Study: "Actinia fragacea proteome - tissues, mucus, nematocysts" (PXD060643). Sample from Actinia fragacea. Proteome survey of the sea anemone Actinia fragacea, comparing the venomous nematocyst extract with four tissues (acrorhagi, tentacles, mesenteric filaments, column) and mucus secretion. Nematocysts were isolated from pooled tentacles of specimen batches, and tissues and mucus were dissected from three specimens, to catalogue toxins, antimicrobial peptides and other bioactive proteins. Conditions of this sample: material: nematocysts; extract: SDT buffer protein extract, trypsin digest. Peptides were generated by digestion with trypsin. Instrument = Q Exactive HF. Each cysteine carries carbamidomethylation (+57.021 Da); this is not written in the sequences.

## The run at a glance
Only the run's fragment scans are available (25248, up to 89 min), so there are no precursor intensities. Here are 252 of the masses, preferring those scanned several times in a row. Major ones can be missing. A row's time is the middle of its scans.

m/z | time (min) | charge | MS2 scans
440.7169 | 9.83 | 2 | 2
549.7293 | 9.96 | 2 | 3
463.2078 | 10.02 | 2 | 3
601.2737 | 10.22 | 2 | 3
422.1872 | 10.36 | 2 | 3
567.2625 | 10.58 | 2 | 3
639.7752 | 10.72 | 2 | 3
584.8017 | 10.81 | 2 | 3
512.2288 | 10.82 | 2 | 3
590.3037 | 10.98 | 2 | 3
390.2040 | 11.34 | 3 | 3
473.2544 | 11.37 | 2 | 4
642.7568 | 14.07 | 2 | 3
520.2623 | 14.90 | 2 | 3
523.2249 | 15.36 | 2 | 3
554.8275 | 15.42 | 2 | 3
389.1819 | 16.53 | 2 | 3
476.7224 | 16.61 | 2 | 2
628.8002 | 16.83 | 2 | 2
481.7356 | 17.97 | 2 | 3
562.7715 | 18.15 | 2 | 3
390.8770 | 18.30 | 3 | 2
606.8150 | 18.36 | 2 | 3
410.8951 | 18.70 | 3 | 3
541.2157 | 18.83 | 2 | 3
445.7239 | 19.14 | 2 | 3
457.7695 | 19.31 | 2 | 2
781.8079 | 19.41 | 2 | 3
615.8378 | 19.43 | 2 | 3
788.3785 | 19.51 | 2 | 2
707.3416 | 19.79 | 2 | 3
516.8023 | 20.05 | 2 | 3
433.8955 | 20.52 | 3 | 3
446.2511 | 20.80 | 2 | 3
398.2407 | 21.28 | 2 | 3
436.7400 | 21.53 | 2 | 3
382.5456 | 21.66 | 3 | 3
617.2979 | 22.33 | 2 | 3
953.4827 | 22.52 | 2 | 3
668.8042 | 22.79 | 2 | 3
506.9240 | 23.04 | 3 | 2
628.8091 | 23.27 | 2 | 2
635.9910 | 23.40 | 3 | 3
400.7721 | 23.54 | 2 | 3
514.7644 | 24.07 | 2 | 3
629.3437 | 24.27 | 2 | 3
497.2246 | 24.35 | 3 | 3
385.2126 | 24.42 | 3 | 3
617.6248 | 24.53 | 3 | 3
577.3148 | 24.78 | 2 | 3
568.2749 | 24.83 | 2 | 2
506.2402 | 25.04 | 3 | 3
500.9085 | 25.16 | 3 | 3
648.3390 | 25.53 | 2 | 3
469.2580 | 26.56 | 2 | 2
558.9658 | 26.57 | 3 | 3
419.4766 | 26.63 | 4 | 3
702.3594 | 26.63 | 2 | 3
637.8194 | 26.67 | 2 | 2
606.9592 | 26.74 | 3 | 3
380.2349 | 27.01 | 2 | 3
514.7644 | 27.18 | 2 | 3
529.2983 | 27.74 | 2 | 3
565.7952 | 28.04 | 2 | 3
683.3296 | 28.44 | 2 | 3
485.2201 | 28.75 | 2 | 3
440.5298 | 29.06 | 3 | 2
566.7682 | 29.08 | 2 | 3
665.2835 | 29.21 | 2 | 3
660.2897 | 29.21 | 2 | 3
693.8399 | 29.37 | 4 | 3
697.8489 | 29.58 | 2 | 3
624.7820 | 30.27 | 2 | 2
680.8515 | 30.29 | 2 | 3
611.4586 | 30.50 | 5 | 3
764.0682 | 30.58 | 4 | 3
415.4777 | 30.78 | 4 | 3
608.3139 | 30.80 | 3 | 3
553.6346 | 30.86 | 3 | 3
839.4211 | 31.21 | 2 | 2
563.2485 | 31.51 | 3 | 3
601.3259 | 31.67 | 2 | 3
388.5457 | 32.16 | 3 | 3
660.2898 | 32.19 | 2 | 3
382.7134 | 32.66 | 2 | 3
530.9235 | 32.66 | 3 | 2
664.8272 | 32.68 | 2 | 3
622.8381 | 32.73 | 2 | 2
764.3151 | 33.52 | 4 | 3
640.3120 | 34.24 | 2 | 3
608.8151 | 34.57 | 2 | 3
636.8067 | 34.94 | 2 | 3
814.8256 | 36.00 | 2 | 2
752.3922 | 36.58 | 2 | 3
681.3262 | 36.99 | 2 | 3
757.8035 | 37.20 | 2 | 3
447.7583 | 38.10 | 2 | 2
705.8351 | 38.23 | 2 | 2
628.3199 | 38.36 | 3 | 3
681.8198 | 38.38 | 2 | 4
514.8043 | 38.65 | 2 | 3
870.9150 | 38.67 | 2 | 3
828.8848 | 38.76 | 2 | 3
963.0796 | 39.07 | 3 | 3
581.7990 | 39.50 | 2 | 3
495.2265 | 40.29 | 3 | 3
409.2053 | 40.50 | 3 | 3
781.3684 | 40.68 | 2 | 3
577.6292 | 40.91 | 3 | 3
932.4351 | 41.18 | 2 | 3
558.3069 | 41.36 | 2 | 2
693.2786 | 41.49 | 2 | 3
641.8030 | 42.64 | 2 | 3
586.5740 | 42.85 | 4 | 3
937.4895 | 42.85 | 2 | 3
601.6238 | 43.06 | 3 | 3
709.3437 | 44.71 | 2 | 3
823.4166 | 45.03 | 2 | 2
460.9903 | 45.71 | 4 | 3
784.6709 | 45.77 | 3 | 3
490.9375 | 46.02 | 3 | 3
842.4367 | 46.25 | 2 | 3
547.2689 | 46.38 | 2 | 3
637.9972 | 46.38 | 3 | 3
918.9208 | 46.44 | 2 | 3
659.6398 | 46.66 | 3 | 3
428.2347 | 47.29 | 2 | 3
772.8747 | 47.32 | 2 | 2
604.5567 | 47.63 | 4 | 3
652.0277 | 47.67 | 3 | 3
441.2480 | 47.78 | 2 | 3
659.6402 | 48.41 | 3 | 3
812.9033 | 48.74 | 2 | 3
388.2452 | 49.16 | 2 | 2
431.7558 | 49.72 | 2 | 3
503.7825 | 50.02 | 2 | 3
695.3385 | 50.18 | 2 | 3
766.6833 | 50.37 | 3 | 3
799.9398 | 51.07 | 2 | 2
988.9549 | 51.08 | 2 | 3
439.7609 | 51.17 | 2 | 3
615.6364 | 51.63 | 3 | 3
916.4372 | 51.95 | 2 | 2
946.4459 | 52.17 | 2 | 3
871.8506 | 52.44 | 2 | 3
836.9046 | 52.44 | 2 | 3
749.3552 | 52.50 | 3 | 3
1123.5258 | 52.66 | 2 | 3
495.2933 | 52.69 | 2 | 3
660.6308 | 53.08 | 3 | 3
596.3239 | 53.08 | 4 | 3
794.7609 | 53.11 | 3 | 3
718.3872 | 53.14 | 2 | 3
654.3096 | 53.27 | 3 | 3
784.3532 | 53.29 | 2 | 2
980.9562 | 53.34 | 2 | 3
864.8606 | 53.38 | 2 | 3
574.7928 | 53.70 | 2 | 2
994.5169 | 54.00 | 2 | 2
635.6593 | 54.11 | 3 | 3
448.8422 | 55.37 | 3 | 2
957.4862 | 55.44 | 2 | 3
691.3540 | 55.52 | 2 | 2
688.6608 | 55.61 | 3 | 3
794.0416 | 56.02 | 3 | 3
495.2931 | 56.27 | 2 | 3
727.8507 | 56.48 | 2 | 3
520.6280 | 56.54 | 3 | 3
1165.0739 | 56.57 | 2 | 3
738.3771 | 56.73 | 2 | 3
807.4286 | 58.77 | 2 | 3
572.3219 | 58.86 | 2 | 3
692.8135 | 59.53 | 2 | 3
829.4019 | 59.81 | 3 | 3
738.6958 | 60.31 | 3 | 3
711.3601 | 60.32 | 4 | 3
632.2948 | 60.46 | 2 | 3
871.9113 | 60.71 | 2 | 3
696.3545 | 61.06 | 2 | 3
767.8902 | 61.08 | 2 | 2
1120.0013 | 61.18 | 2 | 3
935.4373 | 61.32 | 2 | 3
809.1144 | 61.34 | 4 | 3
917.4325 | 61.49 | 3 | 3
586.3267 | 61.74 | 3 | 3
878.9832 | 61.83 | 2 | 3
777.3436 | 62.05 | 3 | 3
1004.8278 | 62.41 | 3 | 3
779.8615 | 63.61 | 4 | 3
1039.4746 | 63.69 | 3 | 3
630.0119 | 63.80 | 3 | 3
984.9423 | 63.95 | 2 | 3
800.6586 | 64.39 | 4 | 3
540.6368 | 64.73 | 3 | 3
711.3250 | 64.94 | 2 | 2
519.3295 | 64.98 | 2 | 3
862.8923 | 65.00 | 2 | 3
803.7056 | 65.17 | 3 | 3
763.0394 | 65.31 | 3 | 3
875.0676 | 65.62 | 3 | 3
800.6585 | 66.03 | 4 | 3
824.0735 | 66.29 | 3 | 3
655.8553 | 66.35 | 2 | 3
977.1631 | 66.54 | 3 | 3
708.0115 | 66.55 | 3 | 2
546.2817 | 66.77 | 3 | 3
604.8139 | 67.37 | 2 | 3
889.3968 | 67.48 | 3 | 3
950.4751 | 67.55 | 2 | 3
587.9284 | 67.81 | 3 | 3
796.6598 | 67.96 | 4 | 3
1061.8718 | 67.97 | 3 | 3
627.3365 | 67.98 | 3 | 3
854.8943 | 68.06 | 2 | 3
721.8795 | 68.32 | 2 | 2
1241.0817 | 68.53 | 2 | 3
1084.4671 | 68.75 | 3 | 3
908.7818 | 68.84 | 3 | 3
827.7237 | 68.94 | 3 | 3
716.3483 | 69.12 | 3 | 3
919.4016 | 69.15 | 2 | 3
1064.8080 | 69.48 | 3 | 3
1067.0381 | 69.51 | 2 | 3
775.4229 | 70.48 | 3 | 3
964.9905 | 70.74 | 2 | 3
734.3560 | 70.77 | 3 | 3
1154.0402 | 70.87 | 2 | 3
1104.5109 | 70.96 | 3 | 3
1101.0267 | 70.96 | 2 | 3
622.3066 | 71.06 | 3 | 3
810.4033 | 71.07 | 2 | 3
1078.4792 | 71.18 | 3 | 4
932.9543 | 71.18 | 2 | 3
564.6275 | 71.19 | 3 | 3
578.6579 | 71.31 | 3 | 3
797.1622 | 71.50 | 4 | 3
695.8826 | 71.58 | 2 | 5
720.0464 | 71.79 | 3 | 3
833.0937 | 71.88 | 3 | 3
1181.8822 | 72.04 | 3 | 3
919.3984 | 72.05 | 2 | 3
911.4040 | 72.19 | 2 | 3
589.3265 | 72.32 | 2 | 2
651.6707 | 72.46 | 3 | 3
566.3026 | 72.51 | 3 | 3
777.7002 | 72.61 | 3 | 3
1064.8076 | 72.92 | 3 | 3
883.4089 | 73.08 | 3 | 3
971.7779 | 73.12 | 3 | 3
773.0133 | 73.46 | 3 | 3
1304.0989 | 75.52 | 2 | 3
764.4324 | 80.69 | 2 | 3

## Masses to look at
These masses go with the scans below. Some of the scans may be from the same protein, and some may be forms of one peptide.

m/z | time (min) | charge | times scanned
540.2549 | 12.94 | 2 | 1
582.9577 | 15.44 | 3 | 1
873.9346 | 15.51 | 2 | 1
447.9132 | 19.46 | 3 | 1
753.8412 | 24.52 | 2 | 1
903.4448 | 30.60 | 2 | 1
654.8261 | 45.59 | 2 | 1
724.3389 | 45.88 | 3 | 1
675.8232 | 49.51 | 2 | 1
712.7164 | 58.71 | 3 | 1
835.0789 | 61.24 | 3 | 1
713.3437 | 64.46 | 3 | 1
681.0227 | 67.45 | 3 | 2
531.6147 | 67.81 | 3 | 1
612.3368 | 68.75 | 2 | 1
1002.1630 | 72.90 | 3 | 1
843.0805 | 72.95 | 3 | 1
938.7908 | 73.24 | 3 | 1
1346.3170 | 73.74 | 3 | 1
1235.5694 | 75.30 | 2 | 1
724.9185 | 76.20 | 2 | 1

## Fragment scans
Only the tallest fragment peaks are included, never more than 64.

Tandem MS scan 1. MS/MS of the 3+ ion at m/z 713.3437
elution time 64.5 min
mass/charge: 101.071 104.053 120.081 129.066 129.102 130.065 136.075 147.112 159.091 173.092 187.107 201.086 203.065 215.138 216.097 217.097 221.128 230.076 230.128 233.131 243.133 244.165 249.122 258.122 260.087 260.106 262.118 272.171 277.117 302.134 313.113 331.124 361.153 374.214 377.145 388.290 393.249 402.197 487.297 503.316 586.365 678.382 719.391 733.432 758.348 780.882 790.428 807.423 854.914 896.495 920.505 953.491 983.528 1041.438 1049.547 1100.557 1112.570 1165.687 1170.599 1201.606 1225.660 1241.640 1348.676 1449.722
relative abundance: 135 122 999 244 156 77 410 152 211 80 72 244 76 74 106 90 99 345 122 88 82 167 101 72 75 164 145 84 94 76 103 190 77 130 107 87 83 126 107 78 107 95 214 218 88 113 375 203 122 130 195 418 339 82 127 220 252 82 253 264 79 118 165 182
Possible identities:
#1 AGADVM[+15.9949]QTFTFYASEDKLK (99%)
Protein: Betaine--homocysteine S-methyltransferase 1-like isoform X1 (LOC116297504, A0A6P8I1E8, Actinia tenebrosa)
Marked peaks:
120.081: imm F
953.491: y8
136.075: imm Y
790.428: y7
1201.606: y10
129.066: b2
1100.557: y9
719.391: y6
1449.722: y12
1348.676: y11
129.102: y1-H2O
147.112: y1
101.071: a2
104.053: imm M
780.882: y13-NH3(2+)
377.145: int M[+15.9949]QT
388.290: y3
503.316: y4

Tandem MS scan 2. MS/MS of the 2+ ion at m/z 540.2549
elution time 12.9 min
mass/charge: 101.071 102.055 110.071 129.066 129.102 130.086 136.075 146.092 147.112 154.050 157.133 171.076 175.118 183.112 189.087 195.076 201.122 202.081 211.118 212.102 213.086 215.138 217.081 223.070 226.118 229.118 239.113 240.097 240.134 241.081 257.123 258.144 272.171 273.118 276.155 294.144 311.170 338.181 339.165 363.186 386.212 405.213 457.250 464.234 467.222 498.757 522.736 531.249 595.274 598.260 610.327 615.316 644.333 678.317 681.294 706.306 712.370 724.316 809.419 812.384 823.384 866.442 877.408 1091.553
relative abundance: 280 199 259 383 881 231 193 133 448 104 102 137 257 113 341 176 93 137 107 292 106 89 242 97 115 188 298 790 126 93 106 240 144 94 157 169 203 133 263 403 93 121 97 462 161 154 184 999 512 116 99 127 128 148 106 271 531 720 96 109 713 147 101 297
Possible identities:
#1 QQVEMTSEK (99%)
Protein: Betaine--homocysteine S-methyltransferase 1-like isoform X1 (LOC116297504, A0A6P8I1E8, Actinia tenebrosa)
Marked peaks:
531.249: precursor-H2O(2+)
129.102: y1-H2O
240.097: b2-NH3
724.316: y6
823.384: y7
595.274: y5
464.234: y4
147.112: y1
363.186: y3
189.087: int TS
239.113: b2-H2O
101.071: a1
706.306: y6-H2O
339.165: b3-NH3
258.144: y2-H2O
130.086: y1-NH3
102.055: imm E
229.118: int VE
467.222: b4-H2O
276.155: y2
171.076: int TS-H2O
338.181: b3-H2O
598.260: b5-H2O
257.123: b2
201.122: int VE-CO
Likely interfering peptide: SEGQKPQGPPGTAGGPR (3+, m/z 540.94): y1 175.118, b2 217.081, y2 272.171, y4 386.212, y5 457.250, y7 615.316, y8 712.370, y9 809.419, b8 812.384, y10 866.442, y12 1091.553

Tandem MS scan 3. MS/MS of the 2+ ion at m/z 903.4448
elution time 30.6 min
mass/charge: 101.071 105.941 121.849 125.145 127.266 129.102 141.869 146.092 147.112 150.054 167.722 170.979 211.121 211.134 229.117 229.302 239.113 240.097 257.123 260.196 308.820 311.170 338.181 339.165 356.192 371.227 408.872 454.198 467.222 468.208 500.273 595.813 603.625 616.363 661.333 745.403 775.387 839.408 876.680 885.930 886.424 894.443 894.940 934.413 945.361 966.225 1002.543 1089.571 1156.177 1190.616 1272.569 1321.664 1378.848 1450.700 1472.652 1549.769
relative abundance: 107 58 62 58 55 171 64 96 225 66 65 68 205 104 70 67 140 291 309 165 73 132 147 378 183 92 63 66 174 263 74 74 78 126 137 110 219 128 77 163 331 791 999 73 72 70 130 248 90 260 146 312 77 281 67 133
Relative to scan 2, the neutral mass is about 726.38 Da heavier. Shared peaks include that scan's b2 and y1. Moved by the same mass: that scan's y2 to 1002.543 (y8 here), y3 to 1089.571 (y9 here), y4 to 1190.616 (y10 here), y5 to 1321.664 (y11 here), y6 to 1450.700 (y12 here).
Possible identities:
#1 QQVEMTSEKEVQELK (90%)
Protein: Betaine--homocysteine S-methyltransferase 1-like isoform X1 (LOC116297504, A0A6P8I1E8, Actinia tenebrosa)
Marked peaks:
894.940: precursor-NH3(2+)
894.443: precursor-H2O(2+)
339.165: b3-NH3
1321.664: y11
257.123: b2
240.097: b2-NH3
1450.700: y12
468.208: b4-NH3
1190.616: y10
1089.571: y9
147.112: y1
775.387: y13(2+)
356.192: b3
467.222: b4-H2O
129.102: y1-H2O
260.196: y2
338.181: b3-H2O
1272.569: b11-NH3
239.113: b2-H2O
661.333: y11(2+)
1549.769: y13
1002.543: y8
616.363: y5
745.403: y6
101.071: a1
371.227: y3-H2O
500.273: y4-NH3
595.813: y10(2+)
229.117: int VE

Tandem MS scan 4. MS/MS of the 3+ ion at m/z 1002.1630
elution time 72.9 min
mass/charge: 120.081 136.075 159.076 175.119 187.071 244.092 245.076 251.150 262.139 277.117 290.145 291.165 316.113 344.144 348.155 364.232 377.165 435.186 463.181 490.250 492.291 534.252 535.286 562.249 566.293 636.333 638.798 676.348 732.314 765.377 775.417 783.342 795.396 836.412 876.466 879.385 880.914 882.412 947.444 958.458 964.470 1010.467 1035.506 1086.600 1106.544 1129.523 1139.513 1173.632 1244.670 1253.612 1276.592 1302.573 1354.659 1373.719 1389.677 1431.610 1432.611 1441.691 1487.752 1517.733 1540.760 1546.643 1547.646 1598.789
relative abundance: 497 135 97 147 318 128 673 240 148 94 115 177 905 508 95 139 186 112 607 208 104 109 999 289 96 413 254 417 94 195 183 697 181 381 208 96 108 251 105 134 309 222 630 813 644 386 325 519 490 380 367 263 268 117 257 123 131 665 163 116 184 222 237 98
Possible identities:
#1 LHLQSTDYGNFLQNEASPLTVSVIDDK (90%)
Protein: V-type proton ATPase subunit (LOC116298572, A0A6P8ICU1, Actinia tenebrosa)
Marked peaks:
535.286: y10-NH3(2+)
1086.600: y10
1173.632: y11
344.144: int IDD
120.081: imm F
1244.670: y12
676.348: y6
1129.523: b10
1276.592: b11
1389.677: b12
638.798: b11(2+)
251.150: b2
490.250: y4
876.466: y8
377.165: y3
775.417: y7
795.396: b7
1487.752: y14
262.139: y2
364.232: b3
136.075: imm Y
958.458: b8
244.092: int NE
1373.719: y13
1517.733: b13
880.914: b15(2+)
492.291: b4
1598.789: y15-NH3
159.076: int AS
Likely interfering peptide: DAEFVSTFAAQAETPFGSK (2+, m/z 1001.97): b2 187.071, y3 291.165, b3 316.113, b4 463.181, b5 562.249, y6 636.333, y7 765.377, y8 836.412, y9 964.470, y10 1035.506, y11 1106.544, y12 1253.612, y13 1354.659, y14 1441.691, y15 1540.760

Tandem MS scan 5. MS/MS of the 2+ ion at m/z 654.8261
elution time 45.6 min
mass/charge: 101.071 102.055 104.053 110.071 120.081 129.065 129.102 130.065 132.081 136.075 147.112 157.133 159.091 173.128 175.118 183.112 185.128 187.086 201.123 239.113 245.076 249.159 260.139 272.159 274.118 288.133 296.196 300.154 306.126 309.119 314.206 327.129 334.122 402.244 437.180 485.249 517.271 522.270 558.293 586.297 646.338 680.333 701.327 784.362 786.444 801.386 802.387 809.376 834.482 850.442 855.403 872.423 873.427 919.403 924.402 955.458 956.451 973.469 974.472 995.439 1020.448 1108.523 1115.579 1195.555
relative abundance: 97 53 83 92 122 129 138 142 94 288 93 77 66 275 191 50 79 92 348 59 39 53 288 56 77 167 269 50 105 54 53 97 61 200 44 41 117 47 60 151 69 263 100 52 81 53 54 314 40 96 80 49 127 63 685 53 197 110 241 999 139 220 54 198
Possible identities:
#1 LSIADEYDQVR (99%)
Protein: V-type proton ATPase subunit (LOC116298572, A0A6P8ICU1, Actinia tenebrosa)
Marked peaks:
995.439: y8
924.402: y7
201.123: b2
809.376: y6
136.075: imm Y
173.128: a2
296.196: b3-H2O
680.333: y5
1108.523: y9
402.244: y3
1195.555: y10
175.118: y1
517.271: y4
101.071: imm Q
185.128: int IA
157.133: int IA-CO
272.159: int SIA
102.055: imm E
314.206: b3
183.112: b2-H2O
300.154: int IAD
245.076: int DE

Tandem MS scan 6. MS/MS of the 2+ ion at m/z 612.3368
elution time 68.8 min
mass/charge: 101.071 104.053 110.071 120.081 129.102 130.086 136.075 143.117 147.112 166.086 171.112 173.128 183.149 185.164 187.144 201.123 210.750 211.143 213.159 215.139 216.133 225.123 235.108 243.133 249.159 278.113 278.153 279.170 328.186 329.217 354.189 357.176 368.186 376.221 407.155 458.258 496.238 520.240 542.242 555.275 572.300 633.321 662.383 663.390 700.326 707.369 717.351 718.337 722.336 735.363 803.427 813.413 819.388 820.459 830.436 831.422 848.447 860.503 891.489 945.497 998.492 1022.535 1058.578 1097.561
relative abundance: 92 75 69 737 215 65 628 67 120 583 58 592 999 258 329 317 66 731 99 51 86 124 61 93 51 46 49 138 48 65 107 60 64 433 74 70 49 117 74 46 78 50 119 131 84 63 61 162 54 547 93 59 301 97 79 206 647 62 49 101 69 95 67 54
Possible identities:
#1 SKIENYIPIF (98%)
Protein: V-type proton ATPase subunit (LOC116298572, A0A6P8ICU1, Actinia tenebrosa)
Marked peaks:
183.149: int IP-CO
120.081: imm F
211.143: int IP
848.447: b7
136.075: imm Y
166.086: y1
735.363: b6
376.221: y3
831.422: b7-NH3
718.337: b6-NH3
279.170: y2
225.123: int IE-H2O
520.240: int IENY
945.497: b8
243.133: int IE
216.133: b2
830.436: b7-H2O
572.300: b5
407.155: int ENY
458.258: b4
1058.578: b9
329.217: b3
368.186: b6(2+)
707.369: a6
717.351: b6-H2O
357.176: int IEN
215.139: int IE-CO
555.275: b5-NH3
278.113: int NY

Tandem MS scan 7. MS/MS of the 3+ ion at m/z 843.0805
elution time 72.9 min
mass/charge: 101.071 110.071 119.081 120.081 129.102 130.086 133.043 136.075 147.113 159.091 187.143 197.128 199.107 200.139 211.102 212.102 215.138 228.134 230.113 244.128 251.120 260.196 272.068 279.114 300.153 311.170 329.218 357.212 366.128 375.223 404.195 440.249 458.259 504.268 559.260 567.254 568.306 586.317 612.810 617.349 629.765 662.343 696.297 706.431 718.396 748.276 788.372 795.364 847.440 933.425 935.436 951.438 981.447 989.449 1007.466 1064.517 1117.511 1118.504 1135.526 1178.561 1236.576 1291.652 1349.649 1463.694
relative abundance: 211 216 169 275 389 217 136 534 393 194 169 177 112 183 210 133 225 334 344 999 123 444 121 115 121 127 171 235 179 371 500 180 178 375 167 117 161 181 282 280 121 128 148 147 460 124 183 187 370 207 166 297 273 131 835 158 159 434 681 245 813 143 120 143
Possible identities:
#1 SGVLTQSDYLNLTQCETLEDLK (99%)
Protein: V-type proton ATPase subunit (LOC116298572, A0A6P8ICU1, Actinia tenebrosa)
Marked peaks:
244.128: b3
1007.466: y8
1236.576: y10
1135.526: y9
136.075: imm Y
718.396: y6
260.196: y2
1118.504: y9-NH3
147.113: y1
129.102: y1-H2O
504.268: y4
375.223: y3
847.440: y7
230.113: int TQ
228.134: int LN
951.438: b9
617.349: y5
1178.561: b11
357.212: b4
215.138: int LT
130.086: y1-NH3
101.071: imm Q
933.425: b9-H2O
788.372: b8
200.139: int LN-CO
586.317: b6
440.249: b5-H2O
366.128: int SDY
458.259: b5
197.128: int LT-H2O
329.218: a4
187.143: int LT-CO
559.260: y9-H2O(2+)
568.306: b6-H2O
1117.511: y9-H2O
1064.517: b10
1291.652: b12
1463.694: y12
133.043: imm C(cam)
212.102: int TQ-H2O
989.449: y8-H2O
1349.649: y11

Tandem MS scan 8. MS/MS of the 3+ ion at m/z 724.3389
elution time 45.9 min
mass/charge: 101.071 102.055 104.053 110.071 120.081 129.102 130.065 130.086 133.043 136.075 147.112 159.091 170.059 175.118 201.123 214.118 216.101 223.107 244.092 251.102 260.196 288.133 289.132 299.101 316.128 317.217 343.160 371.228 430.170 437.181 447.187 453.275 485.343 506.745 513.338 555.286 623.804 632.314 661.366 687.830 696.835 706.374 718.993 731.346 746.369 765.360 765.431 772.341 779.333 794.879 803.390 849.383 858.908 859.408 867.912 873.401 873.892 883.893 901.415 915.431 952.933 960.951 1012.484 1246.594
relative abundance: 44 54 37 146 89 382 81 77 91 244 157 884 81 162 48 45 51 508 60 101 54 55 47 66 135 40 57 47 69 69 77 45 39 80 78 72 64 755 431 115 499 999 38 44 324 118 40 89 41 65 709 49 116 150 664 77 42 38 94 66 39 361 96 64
Possible identities:
#1 SYWENVEPTSGRPYAGAMR (90%)
Protein: Betaine--homocysteine S-methyltransferase 1-like isoform X1 (LOC116297504, A0A6P8I1E8, Actinia tenebrosa)
Marked peaks:
159.091: imm W
632.314: y12(2+)
803.390: y15(2+)
867.912: y16(2+)
223.107: a2
696.835: y13(2+)
960.951: y17(2+)
746.369: y14(2+)
136.075: imm Y
175.118: y1
859.408: y16-H2O(2+)+i
316.128: int WE
858.908: y16-H2O(2+)
687.830: y13-H2O(2+)
251.102: b2
430.170: int WEN
437.181: b3
794.879: y15-NH3(2+)
623.804: y12-NH3(2+)
1246.594: y12-NH3
244.092: int EN
343.160: int ENV
288.133: int WE-CO
102.055: imm E
289.132: y2-NH3
214.118: int NV
779.333: b6
104.053: imm M

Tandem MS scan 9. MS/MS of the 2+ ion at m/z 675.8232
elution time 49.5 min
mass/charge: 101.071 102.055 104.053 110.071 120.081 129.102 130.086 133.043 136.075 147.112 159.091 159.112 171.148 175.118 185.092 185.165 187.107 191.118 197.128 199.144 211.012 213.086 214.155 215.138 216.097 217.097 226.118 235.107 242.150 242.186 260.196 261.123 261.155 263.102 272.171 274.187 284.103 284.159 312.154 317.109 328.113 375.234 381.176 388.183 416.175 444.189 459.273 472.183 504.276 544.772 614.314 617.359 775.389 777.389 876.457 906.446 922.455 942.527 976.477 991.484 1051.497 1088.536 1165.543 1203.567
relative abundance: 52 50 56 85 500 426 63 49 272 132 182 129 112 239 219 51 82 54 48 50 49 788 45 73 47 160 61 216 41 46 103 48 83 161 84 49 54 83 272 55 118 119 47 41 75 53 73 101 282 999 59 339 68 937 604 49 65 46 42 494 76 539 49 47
Possible identities:
#1 FDPDVCIETVR (99%)
Protein: Betaine--homocysteine S-methyltransferase 1-like isoform X1 (LOC116297504, A0A6P8I1E8, Actinia tenebrosa)
Marked peaks:
544.772: y9(2+)
777.389: y6
213.086: int DP
876.457: y7
1088.536: y9
120.081: imm F
991.484: y8
617.359: y5
504.276: y4
312.154: int PDV
175.118: y1
185.092: int DP-CO
235.107: a2
263.102: b2
375.234: y3
328.113: int DPD
472.183: int PDVC
102.055: imm E
274.187: y2
133.043: imm C(cam)
1203.567: y10

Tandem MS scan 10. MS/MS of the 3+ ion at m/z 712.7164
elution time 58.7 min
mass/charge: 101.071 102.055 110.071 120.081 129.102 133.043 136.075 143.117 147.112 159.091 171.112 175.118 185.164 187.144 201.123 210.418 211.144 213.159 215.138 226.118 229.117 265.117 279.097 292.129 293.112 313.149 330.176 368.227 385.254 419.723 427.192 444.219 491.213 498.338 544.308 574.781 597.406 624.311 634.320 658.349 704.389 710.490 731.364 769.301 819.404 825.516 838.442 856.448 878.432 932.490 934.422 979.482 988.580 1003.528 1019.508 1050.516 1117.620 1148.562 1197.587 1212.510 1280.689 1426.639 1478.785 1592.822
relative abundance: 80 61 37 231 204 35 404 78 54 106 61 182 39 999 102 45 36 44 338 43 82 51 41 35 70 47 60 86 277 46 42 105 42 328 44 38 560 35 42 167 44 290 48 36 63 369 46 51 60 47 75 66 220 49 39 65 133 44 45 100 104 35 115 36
Possible identities:
#1 TISNKNPTYEYDIVLPIR (99%)
Protein: Uncharacterized protein LOC116297518 (LOC116297518, A0A6P8I943, Actinia tenebrosa)
Marked peaks:
187.144: a2
597.406: y5
136.075: imm Y
825.516: y7
215.138: b2
498.338: y4
710.490: y6
385.254: y3
988.580: y8
175.118: y1
658.349: b6
1117.620: y9
1478.785: y12
444.219: int SNKN
1280.689: y10
201.123: int IS
368.227: y3-NH3
229.117: int DI
293.112: int YE
102.055: imm E
330.176: int SNK
856.448: b8
265.117: int TY
313.149: int NPT
838.442: b8-H2O
419.723: b8-H2O(2+)
1148.562: b10
213.159: int IV
544.308: b5
491.213: int PTYE
279.097: int YD
1019.508: b9
185.164: int IV-CO
574.781: b10(2+)
769.301: int PTYEYD
211.144: int LP
1592.822: y13
1426.639: b12

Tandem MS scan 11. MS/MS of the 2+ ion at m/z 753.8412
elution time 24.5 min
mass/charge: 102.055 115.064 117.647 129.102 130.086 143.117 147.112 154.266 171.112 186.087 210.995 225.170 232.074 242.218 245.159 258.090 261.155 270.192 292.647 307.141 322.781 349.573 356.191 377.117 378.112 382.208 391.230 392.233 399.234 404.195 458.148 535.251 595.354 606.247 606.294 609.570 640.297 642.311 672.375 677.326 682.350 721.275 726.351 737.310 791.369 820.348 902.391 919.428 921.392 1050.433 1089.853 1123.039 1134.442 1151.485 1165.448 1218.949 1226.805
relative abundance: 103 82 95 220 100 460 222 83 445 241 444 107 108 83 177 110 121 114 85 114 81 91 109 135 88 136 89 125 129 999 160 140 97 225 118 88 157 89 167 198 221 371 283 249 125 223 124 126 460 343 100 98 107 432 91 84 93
Possible identities:
#1 GLGQTETVDSDPCK (99%)
Protein: Rac guanine nucleotide exchange factor JJ-like (LOC116295773, A0A6P8I3R4, Actinia tenebrosa)
Marked peaks:
404.195: y3
143.117: a2
921.392: y8
171.112: b2
1151.485: y10
721.275: y6
1050.433: y9
186.087: int GQ
606.247: y5
820.348: y7
147.112: y1
129.102: y1-H2O
307.141: y2
258.090: int PC
356.191: b4
102.055: imm E
130.086: y1-NH3

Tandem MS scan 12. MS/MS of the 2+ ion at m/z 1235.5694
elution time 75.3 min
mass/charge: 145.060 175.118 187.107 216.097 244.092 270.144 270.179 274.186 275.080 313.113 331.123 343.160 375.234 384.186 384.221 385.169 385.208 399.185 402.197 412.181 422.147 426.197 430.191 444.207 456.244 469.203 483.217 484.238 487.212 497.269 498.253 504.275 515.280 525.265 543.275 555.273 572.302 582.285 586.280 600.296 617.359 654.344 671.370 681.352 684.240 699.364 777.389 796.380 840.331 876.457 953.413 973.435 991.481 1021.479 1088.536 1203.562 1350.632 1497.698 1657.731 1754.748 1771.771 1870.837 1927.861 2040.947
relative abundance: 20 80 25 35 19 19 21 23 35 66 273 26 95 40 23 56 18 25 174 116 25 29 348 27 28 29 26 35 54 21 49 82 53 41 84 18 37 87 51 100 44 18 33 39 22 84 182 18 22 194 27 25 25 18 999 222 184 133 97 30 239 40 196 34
Compared with scan 9, this peptide measures about 1119.49 Da heavier. Recurring here: scan 9's y3, y4, y5, y6, y7, y8, y9 and y10.
Possible identities:
#1 SGADVIGVNCFFDPDVCIETVR (99%)
Protein: Betaine--homocysteine S-methyltransferase 1-like isoform X1 (LOC116297504, A0A6P8I1E8, Actinia tenebrosa)
Marked peaks:
1088.536: y9
430.191: b5
331.123: b4
1771.771: y14
1203.562: y10
1927.861: y16
876.457: y7
1350.632: y11
777.389: y6
402.197: a5
1497.698: y12
412.181: b5-H2O
600.296: b7
1657.731: y13
375.234: y3
582.285: b7-H2O
699.364: b8
543.275: b6
504.275: y4
175.118: y1
313.113: b4-H2O
515.280: a6
617.359: y5
525.265: b6-H2O
1870.837: y15
681.352: b8-H2O
572.302: a7
216.097: b3
275.080: int NC
2040.947: y17
671.370: a8
1754.748: y14-NH3
343.160: int GADV
991.481: y8
973.435: b10
422.147: int NCF
274.186: y2
384.221: int IGVN
270.179: int VIG
145.060: b2
244.092: int GAD
796.380: b9-NH3
385.208: int DVIG

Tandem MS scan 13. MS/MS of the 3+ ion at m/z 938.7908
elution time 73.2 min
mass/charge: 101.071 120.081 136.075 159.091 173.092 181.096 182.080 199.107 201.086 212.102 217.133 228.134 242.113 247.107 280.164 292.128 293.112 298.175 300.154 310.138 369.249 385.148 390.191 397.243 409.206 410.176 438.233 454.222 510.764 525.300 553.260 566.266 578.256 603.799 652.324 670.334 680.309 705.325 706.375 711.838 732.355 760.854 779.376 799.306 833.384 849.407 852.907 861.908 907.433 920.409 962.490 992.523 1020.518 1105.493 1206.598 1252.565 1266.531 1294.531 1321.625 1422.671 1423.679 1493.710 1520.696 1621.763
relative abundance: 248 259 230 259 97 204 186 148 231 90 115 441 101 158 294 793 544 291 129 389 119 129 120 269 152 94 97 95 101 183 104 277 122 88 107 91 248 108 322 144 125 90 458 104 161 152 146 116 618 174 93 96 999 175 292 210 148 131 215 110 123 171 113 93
Possible identities:
#1 HSGQGVNVQIWDTAQTIDGTPTVVQY (99%)
Protein: Uncharacterized protein LOC116297518 (LOC116297518, A0A6P8I943, Actinia tenebrosa)
Marked peaks:
1020.518: b10
292.128: y2-H2O
907.433: b9
293.112: y2-NH3
779.376: b8
228.134: int VQ
310.138: y2
706.375: y6
280.164: int PTV-H2O
1206.598: b11
298.175: int PTV
566.266: b6
397.243: int PTVV
159.091: imm W
101.071: imm Q
680.309: b7
136.075: imm Y
1321.625: b12
181.096: int TP-H2O
182.080: y1
525.300: int PTVVQ
1493.710: b14
409.206: y3
199.107: int TP
852.907: b16-H2O(2+)
711.838: b13(2+)
300.154: int TPT
1423.679: b13+i
390.191: b8(2+)
861.908: b16(2+)
1422.671: b13
510.764: b10(2+)
173.092: int TA
992.523: a10
454.222: b9(2+)
410.176: b4
1621.763: b15
603.799: b11(2+)

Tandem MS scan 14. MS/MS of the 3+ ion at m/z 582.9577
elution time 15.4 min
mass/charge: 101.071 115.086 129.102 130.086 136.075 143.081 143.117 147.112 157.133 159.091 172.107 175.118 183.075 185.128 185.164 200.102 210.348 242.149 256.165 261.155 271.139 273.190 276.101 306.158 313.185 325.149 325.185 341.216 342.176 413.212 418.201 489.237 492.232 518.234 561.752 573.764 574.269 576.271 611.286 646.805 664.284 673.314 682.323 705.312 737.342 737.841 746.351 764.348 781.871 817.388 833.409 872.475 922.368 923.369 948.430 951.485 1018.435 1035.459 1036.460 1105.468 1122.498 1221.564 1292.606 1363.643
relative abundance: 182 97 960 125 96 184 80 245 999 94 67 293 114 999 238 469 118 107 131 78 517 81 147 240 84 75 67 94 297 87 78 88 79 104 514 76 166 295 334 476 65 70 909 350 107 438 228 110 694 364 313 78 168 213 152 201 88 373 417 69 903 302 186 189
Possible identities:
#1 LAAQAAVSSDKESANER (99%)
Protein: Cytoplasmic dynein 1 intermediate chain 2-like (LOC116300080, A0A6P8IDY1, Actinia tenebrosa)
Marked peaks:
157.133: a2
185.128: b2
682.323: y13(2+)
1122.498: y10
781.871: y15(2+)
271.139: int AAQ
561.752: y10(2+)
646.805: y12(2+)
200.102: int AQ
737.841: y14-NH3(2+)
1036.460: y9+i
1035.459: y9
817.388: y16(2+)
705.312: y6
611.286: y11(2+)
833.409: y7
1221.564: y11
342.176: int AAQA
576.271: y5
175.118: y1
746.351: y14(2+)
1363.643: y13
1292.606: y12
143.081: int AA
101.071: imm Q
948.430: y8
256.165: b3
242.149: int AAV
737.342: y14-H2O(2+)
518.234: y9(2+)
115.086: int AA-CO
489.237: y4
1018.435: y9-NH3
418.201: y3
673.314: y13-H2O(2+)
1105.468: y10-NH3
172.107: int AQ-CO

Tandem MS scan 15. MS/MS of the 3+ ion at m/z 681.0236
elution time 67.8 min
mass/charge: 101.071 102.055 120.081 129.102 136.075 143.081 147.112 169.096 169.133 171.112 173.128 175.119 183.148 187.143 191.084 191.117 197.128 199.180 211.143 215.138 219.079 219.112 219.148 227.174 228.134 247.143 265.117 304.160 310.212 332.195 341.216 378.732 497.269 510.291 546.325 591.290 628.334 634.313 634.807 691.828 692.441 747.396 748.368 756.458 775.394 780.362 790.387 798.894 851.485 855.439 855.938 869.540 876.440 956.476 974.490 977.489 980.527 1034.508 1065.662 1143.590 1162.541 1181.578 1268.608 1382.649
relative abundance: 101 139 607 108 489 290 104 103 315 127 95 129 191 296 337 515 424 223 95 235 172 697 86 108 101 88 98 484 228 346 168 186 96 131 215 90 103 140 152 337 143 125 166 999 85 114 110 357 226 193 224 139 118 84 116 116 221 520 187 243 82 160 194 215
Possible identities:
#1 AFIITINSFGTELSKDER (99%)
Protein: V-type proton ATPase subunit (LOC116298572, A0A6P8ICU1, Actinia tenebrosa)
Marked peaks:
219.112: b2
120.081: imm F
1034.508: y9
191.117: a2
304.160: y2
197.128: int IT-H2O
798.894: y14(2+)
332.195: b3
691.828: y12(2+)
187.143: int IT-CO
215.138: int IT
855.938: y15(2+)+i
199.180: int II-CO
546.325: b5
1382.649: y12
1268.608: y11
855.439: y15(2+)
748.368: y13(2+)
1181.578: y10
634.807: y11(2+)
634.313: y5
102.055: imm E
175.119: y1
747.396: y6
876.440: y7
977.489: y8
790.387: y14-NH3(2+)
227.174: int II
228.134: int IN
591.290: y10(2+)
Likely interfering peptide: FVQGTIAEGAPVIPISAQLK (3+, m/z 680.39): y1 147.112, b2 247.143, y7 756.458, y8 869.540, b10 974.490, y10 1065.662

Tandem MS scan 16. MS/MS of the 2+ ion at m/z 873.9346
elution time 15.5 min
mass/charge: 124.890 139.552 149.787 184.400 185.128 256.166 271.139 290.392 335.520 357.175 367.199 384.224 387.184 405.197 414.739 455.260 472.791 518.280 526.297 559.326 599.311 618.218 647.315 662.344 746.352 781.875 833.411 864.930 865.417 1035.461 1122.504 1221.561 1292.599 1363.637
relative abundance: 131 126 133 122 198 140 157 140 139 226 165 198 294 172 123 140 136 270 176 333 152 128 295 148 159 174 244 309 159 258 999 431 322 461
The same neutral mass as scan 14, at another charge and at about the same time. The peaks in common include scan 14's y7, y9, y10, y11, y12, y13, y14(2+) and y15(2+).
Possible identities:
#1 LAAQAAVSSDKESANER (99%)
Protein: Cytoplasmic dynein 1 intermediate chain 2-like (LOC116300080, A0A6P8IDY1, Actinia tenebrosa)
Marked peaks:
1122.504: y10
1363.637: y13
1221.561: y11
1292.599: y12
864.930: precursor-H2O(2+)
1035.461: y9
833.411: y7
185.128: b2
384.224: b4
526.297: b6
781.875: y15(2+)
367.199: b4-NH3
865.417: precursor-NH3(2+)
746.352: y14(2+)
271.139: int AAQ
256.166: b3
455.260: b5

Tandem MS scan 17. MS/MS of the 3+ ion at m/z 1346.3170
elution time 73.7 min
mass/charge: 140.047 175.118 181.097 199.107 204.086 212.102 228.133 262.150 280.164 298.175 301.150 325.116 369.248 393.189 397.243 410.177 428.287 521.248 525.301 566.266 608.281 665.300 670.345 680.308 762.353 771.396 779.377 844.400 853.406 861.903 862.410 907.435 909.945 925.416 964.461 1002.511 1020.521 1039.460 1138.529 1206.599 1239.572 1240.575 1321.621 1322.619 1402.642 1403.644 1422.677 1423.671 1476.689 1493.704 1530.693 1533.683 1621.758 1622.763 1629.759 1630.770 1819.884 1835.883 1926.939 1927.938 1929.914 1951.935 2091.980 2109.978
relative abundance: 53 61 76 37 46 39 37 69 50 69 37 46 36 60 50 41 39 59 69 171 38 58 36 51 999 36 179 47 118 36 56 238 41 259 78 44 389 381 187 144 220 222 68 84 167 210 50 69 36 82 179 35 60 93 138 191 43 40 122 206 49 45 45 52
Possible identities:
#1 HSGQGVNVQIWDTAQTIDGTPTVVQYTVNYPGSQMSR at M+2 (90%)
#2 HSGQGVNVQIWDTAQ[+0.9840]TIDGTPTVVQYTVNYPGSQMSR at M+1 (10%)
Deamidation and a 13C precursor both add about 1 Da.
Protein: Uncharacterized protein LOC116297518 (LOC116297518, A0A6P8I943, Actinia tenebrosa)
Marked peaks, assuming the first:
762.353: y7
1020.521: b10
1039.460: y9
925.416: y8
907.435: b9
1240.575: y11+i
1239.572: y11
1403.644: y12+i
1927.938: y17+i
1630.770: y14+i
1138.529: y10
1530.693: y13
779.377: b8
566.266: b6
1402.642: y12
1206.599: b11
1629.759: y14
1926.939: y17
853.406: b16-NH3(2+)
1622.763: b15+i
1322.619: b12+i
1493.704: b14
181.097: int TP-H2O
1423.671: b13+i
525.301: int PTVVQ
262.150: y2
298.175: int PTV
1321.621: b12
175.118: y1
393.189: y3
1621.758: b15
521.248: y4
665.300: y6
862.410: b16(2+)+i
680.308: b7
1422.677: b13
397.243: int PTVV
280.164: int PTV-H2O
2091.980: b20-NH3
1002.511: b10-H2O
410.177: b4
909.945: b17-NH3(2+)
1835.883: b17
608.281: y5
199.107: int TP
301.150: int TAQ
228.133: int VQ
1476.689: b14-NH3
861.903: b16(2+)

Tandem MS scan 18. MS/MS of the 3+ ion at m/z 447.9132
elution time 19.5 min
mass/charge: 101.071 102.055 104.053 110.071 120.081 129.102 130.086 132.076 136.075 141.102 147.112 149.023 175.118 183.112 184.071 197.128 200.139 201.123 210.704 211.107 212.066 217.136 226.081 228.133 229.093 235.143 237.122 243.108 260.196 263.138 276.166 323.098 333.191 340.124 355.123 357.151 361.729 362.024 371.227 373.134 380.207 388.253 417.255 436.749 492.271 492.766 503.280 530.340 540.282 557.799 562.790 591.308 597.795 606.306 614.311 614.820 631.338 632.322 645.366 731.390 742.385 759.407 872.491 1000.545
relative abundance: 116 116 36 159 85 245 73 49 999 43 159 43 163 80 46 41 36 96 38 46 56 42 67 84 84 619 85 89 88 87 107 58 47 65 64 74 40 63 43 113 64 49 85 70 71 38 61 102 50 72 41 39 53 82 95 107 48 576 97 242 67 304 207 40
Possible identities:
#1 QVNQIRQYHR (90%)
Protein: E3 ubiquitin-protein ligase rnf213-alpha-like (LOC116291840, A0A6P8HJ83, Actinia tenebrosa)
Marked peaks:
136.075: imm Y
759.407: y5
872.491: y6
175.118: y1
110.071: imm H
101.071: a1
228.133: b2
557.799: y8(2+)
492.271: y7-NH3(2+)
436.749: y6(2+)
742.385: y5-NH3
380.207: y5(2+)
211.107: b2-NH3
1000.545: y7
200.139: a2

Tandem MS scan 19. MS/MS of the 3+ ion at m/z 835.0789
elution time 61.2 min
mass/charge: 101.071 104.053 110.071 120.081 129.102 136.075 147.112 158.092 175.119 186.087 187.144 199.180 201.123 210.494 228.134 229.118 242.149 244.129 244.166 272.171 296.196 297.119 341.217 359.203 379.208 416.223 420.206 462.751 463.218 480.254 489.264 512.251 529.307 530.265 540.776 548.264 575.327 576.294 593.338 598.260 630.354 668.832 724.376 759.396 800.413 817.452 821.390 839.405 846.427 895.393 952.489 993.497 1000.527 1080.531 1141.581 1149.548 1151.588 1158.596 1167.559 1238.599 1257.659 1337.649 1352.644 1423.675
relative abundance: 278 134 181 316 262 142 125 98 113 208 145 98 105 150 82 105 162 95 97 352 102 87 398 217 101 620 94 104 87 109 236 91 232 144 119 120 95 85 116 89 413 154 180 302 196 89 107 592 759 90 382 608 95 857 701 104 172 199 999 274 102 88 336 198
Possible identities:
#1 LQHTLMDIQANASSFSETIGSPR (99%)
Protein: Cytoplasmic dynein 1 intermediate chain 2-like (LOC116300080, A0A6P8IDY1, Actinia tenebrosa)
Marked peaks:
1167.559: y11
846.427: y8
416.223: y4
993.497: y9
839.405: b7
630.354: y6
952.489: b8
272.171: y2
1352.644: y13
120.081: imm F
759.396: y7
101.071: imm Q
1238.599: y12
529.307: y5
359.203: y3
186.087: int AN
110.071: imm H
724.376: b6
1151.588: b10
242.149: b2
668.832: b12(2+)
104.053: imm M
540.776: b9(2+)
593.338: b5
175.119: y1
480.254: b4
821.390: b7-H2O
201.123: int DI-CO
229.118: int DI
1149.548: y11-H2O
379.208: b3
158.092: y1-NH3
575.327: b5-H2O
420.206: b7(2+)
576.294: b10(2+)

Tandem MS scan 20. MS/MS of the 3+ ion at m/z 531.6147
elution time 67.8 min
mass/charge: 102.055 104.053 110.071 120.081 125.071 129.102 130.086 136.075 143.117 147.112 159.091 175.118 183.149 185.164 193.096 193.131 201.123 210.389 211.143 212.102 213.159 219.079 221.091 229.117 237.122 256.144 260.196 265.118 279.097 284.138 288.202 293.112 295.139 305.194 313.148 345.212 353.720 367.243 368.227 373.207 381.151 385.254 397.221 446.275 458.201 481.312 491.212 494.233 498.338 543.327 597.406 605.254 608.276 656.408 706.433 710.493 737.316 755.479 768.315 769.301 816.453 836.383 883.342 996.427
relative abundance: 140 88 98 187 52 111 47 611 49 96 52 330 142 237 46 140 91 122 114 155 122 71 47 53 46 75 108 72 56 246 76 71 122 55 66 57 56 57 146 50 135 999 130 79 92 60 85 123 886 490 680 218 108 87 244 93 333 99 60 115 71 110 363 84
Relative to scan 10, this peptide measures about 543.31 Da lighter. Recurring here: that scan's y1, y3, y4, y5 and y6. Moved by the same mass: scan 10's b8 to 313.148 (b3 here), b10 to 605.254 (b5 here), b12 to 883.342 (b7 here).
Possible identities:
#1 NPTYEYDIVLPIR (98%)
Protein: Uncharacterized protein LOC116297518 (LOC116297518, A0A6P8I943, Actinia tenebrosa)
Marked peaks:
385.254: y3
498.338: y4
597.406: y5
136.075: imm Y
883.342: b7
175.118: y1
185.164: int IV-CO
605.254: b5
212.102: b2
368.227: y3-NH3
183.149: int LP-CO
102.055: imm E
193.131: y3(2+)
213.159: int IV
295.139: b3-H2O
769.301: int PTYEYD
211.143: int LP
710.493: y6
458.201: b4-H2O
201.123: int DI-CO
491.212: int PTYE
996.427: b8
288.202: y2
265.118: int TY
293.112: int YE
313.148: b3
768.315: b6
481.312: y4-NH3
367.243: y3-H2O
279.097: int YD
229.117: int DI
237.122: int TY-CO

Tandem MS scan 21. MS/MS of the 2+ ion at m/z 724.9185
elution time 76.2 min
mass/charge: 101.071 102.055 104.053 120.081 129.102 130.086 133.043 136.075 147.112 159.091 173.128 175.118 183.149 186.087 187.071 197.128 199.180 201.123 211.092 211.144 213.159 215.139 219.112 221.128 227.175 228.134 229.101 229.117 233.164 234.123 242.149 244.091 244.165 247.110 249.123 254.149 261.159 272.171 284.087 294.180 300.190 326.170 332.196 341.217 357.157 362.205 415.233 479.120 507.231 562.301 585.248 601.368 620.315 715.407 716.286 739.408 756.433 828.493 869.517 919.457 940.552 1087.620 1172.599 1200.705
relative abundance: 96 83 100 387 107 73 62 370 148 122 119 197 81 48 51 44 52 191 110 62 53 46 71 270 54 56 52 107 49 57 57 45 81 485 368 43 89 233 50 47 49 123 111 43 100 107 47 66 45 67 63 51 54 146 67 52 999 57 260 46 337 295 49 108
Possible identities:
#1 TFLFALPLSNLGR (99%)
Protein: E3 ubiquitin-protein ligase rnf213-alpha-like (LOC116291840, A0A6P8HJ83, Actinia tenebrosa)
Marked peaks:
756.433: y7
120.081: imm F
249.123: b2
940.552: y9
1087.620: y10
221.128: a2
869.517: y8
175.118: y1
201.123: int LS
173.128: int LS-CO
332.196: int LFA
1200.705: y11
362.205: b3
261.159: int FL
183.149: int LP-CO
219.112: int FA
562.301: b5-H2O
211.144: int LP
228.134: int NL
739.408: y7-NH3
233.164: int FL-CO

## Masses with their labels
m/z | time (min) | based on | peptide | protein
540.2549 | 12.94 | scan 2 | QQVEMTSEK | Betaine--homocysteine S-methyltransferase 1-like isoform X1 (A0A6P8I1E8)
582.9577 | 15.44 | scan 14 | LAAQAAVSSDKESANER | Cytoplasmic dynein 1 intermediate chain 2-like (A0A6P8IDY1)
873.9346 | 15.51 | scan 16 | LAAQAAVSSDKESANER | Cytoplasmic dynein 1 intermediate chain 2-like (A0A6P8IDY1)
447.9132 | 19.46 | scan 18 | QVNQIRQYHR | E3 ubiquitin-protein ligase rnf213-alpha-like (A0A6P8HJ83)
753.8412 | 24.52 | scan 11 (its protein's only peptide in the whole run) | GLGQTETVDSDPCK | Rac guanine nucleotide exchange factor JJ-like (A0A6P8I3R4) (rests on one peptide)
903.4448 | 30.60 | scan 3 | QQVEMTSEKEVQELK | Betaine--homocysteine S-methyltransferase 1-like isoform X1 (A0A6P8I1E8)
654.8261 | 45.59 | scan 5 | LSIADEYDQVR | V-type proton ATPase subunit (A0A6P8ICU1)
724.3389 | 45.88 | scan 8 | SYWENVEPTSGRPYAGAMR | Betaine--homocysteine S-methyltransferase 1-like isoform X1 (A0A6P8I1E8)
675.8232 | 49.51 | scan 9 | FDPDVCIETVR | Betaine--homocysteine S-methyltransferase 1-like isoform X1 (A0A6P8I1E8)
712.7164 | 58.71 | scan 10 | TISNKNPTYEYDIVLPIR | Uncharacterized protein LOC116297518 (A0A6P8I943)
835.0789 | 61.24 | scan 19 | LQHTLMDIQANASSFSETIGSPR | Cytoplasmic dynein 1 intermediate chain 2-like (A0A6P8IDY1)
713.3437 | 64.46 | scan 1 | AGADVM[+15.9949]QTFTFYASEDKLK | Betaine--homocysteine S-methyltransferase 1-like isoform X1 (A0A6P8I1E8)
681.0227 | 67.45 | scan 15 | AFIITINSFGTELSKDER | V-type proton ATPase subunit (A0A6P8ICU1)
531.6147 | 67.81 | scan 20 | NPTYEYDIVLPIR | Uncharacterized protein LOC116297518 (A0A6P8I943)
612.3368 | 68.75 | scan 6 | SKIENYIPIF | V-type proton ATPase subunit (A0A6P8ICU1)
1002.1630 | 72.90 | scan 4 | LHLQSTDYGNFLQNEASPLTVSVIDDK | V-type proton ATPase subunit (A0A6P8ICU1)
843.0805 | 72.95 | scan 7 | SGVLTQSDYLNLTQCETLEDLK | V-type proton ATPase subunit (A0A6P8ICU1)
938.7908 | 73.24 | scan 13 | HSGQGVNVQIWDTAQTIDGTPTVVQY | Uncharacterized protein LOC116297518 (A0A6P8I943)
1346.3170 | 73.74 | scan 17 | HSGQGVNVQIWDTAQTIDGTPTVVQYTVNYPGSQMSR at M+2 | Uncharacterized protein LOC116297518 (A0A6P8I943)
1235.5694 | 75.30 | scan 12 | SGADVIGVNCFFDPDVCIETVR | Betaine--homocysteine S-methyltransferase 1-like isoform X1 (A0A6P8I1E8)
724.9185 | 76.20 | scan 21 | TFLFALPLSNLGR | E3 ubiquitin-protein ligase rnf213-alpha-like (A0A6P8HJ83)

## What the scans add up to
- Scans 1, 2, 3, 8, 9 and 12: 6 peptides of Betaine--homocysteine S-methyltransferase 1-like isoform X1 (LOC116297504, A0A6P8I1E8, Actinia tenebrosa). These scans cover residues 60-78, 201-222, 347-365 and 382-396 of its 408 residues.
- Scans 4, 5, 6, 7 and 15: 5 peptides of V-type proton ATPase subunit (LOC116298572, A0A6P8ICU1, Actinia tenebrosa). These scans cover residues 31-79, 226-243, 261-271 and 348-357 of its 357 residues.
- Scans 10, 13, 17 and 20: 4 peptides of Uncharacterized protein LOC116297518 (LOC116297518, A0A6P8I943, Actinia tenebrosa). These scans cover residues 131-148 and 206-242 of its 272 residues.
- Scans 14, 16 and 19: 2 peptides of Cytoplasmic dynein 1 intermediate chain 2-like (LOC116300080, A0A6P8IDY1, Actinia tenebrosa). These scans cover residues 35-51 and 582-604 of its 613 residues.
- Scans 18 and 21: 2 peptides of E3 ubiquitin-protein ligase rnf213-alpha-like (LOC116291840, A0A6P8HJ83, Actinia tenebrosa). These scans cover residues 740-752 and 1323-1332 of its 1572 residues.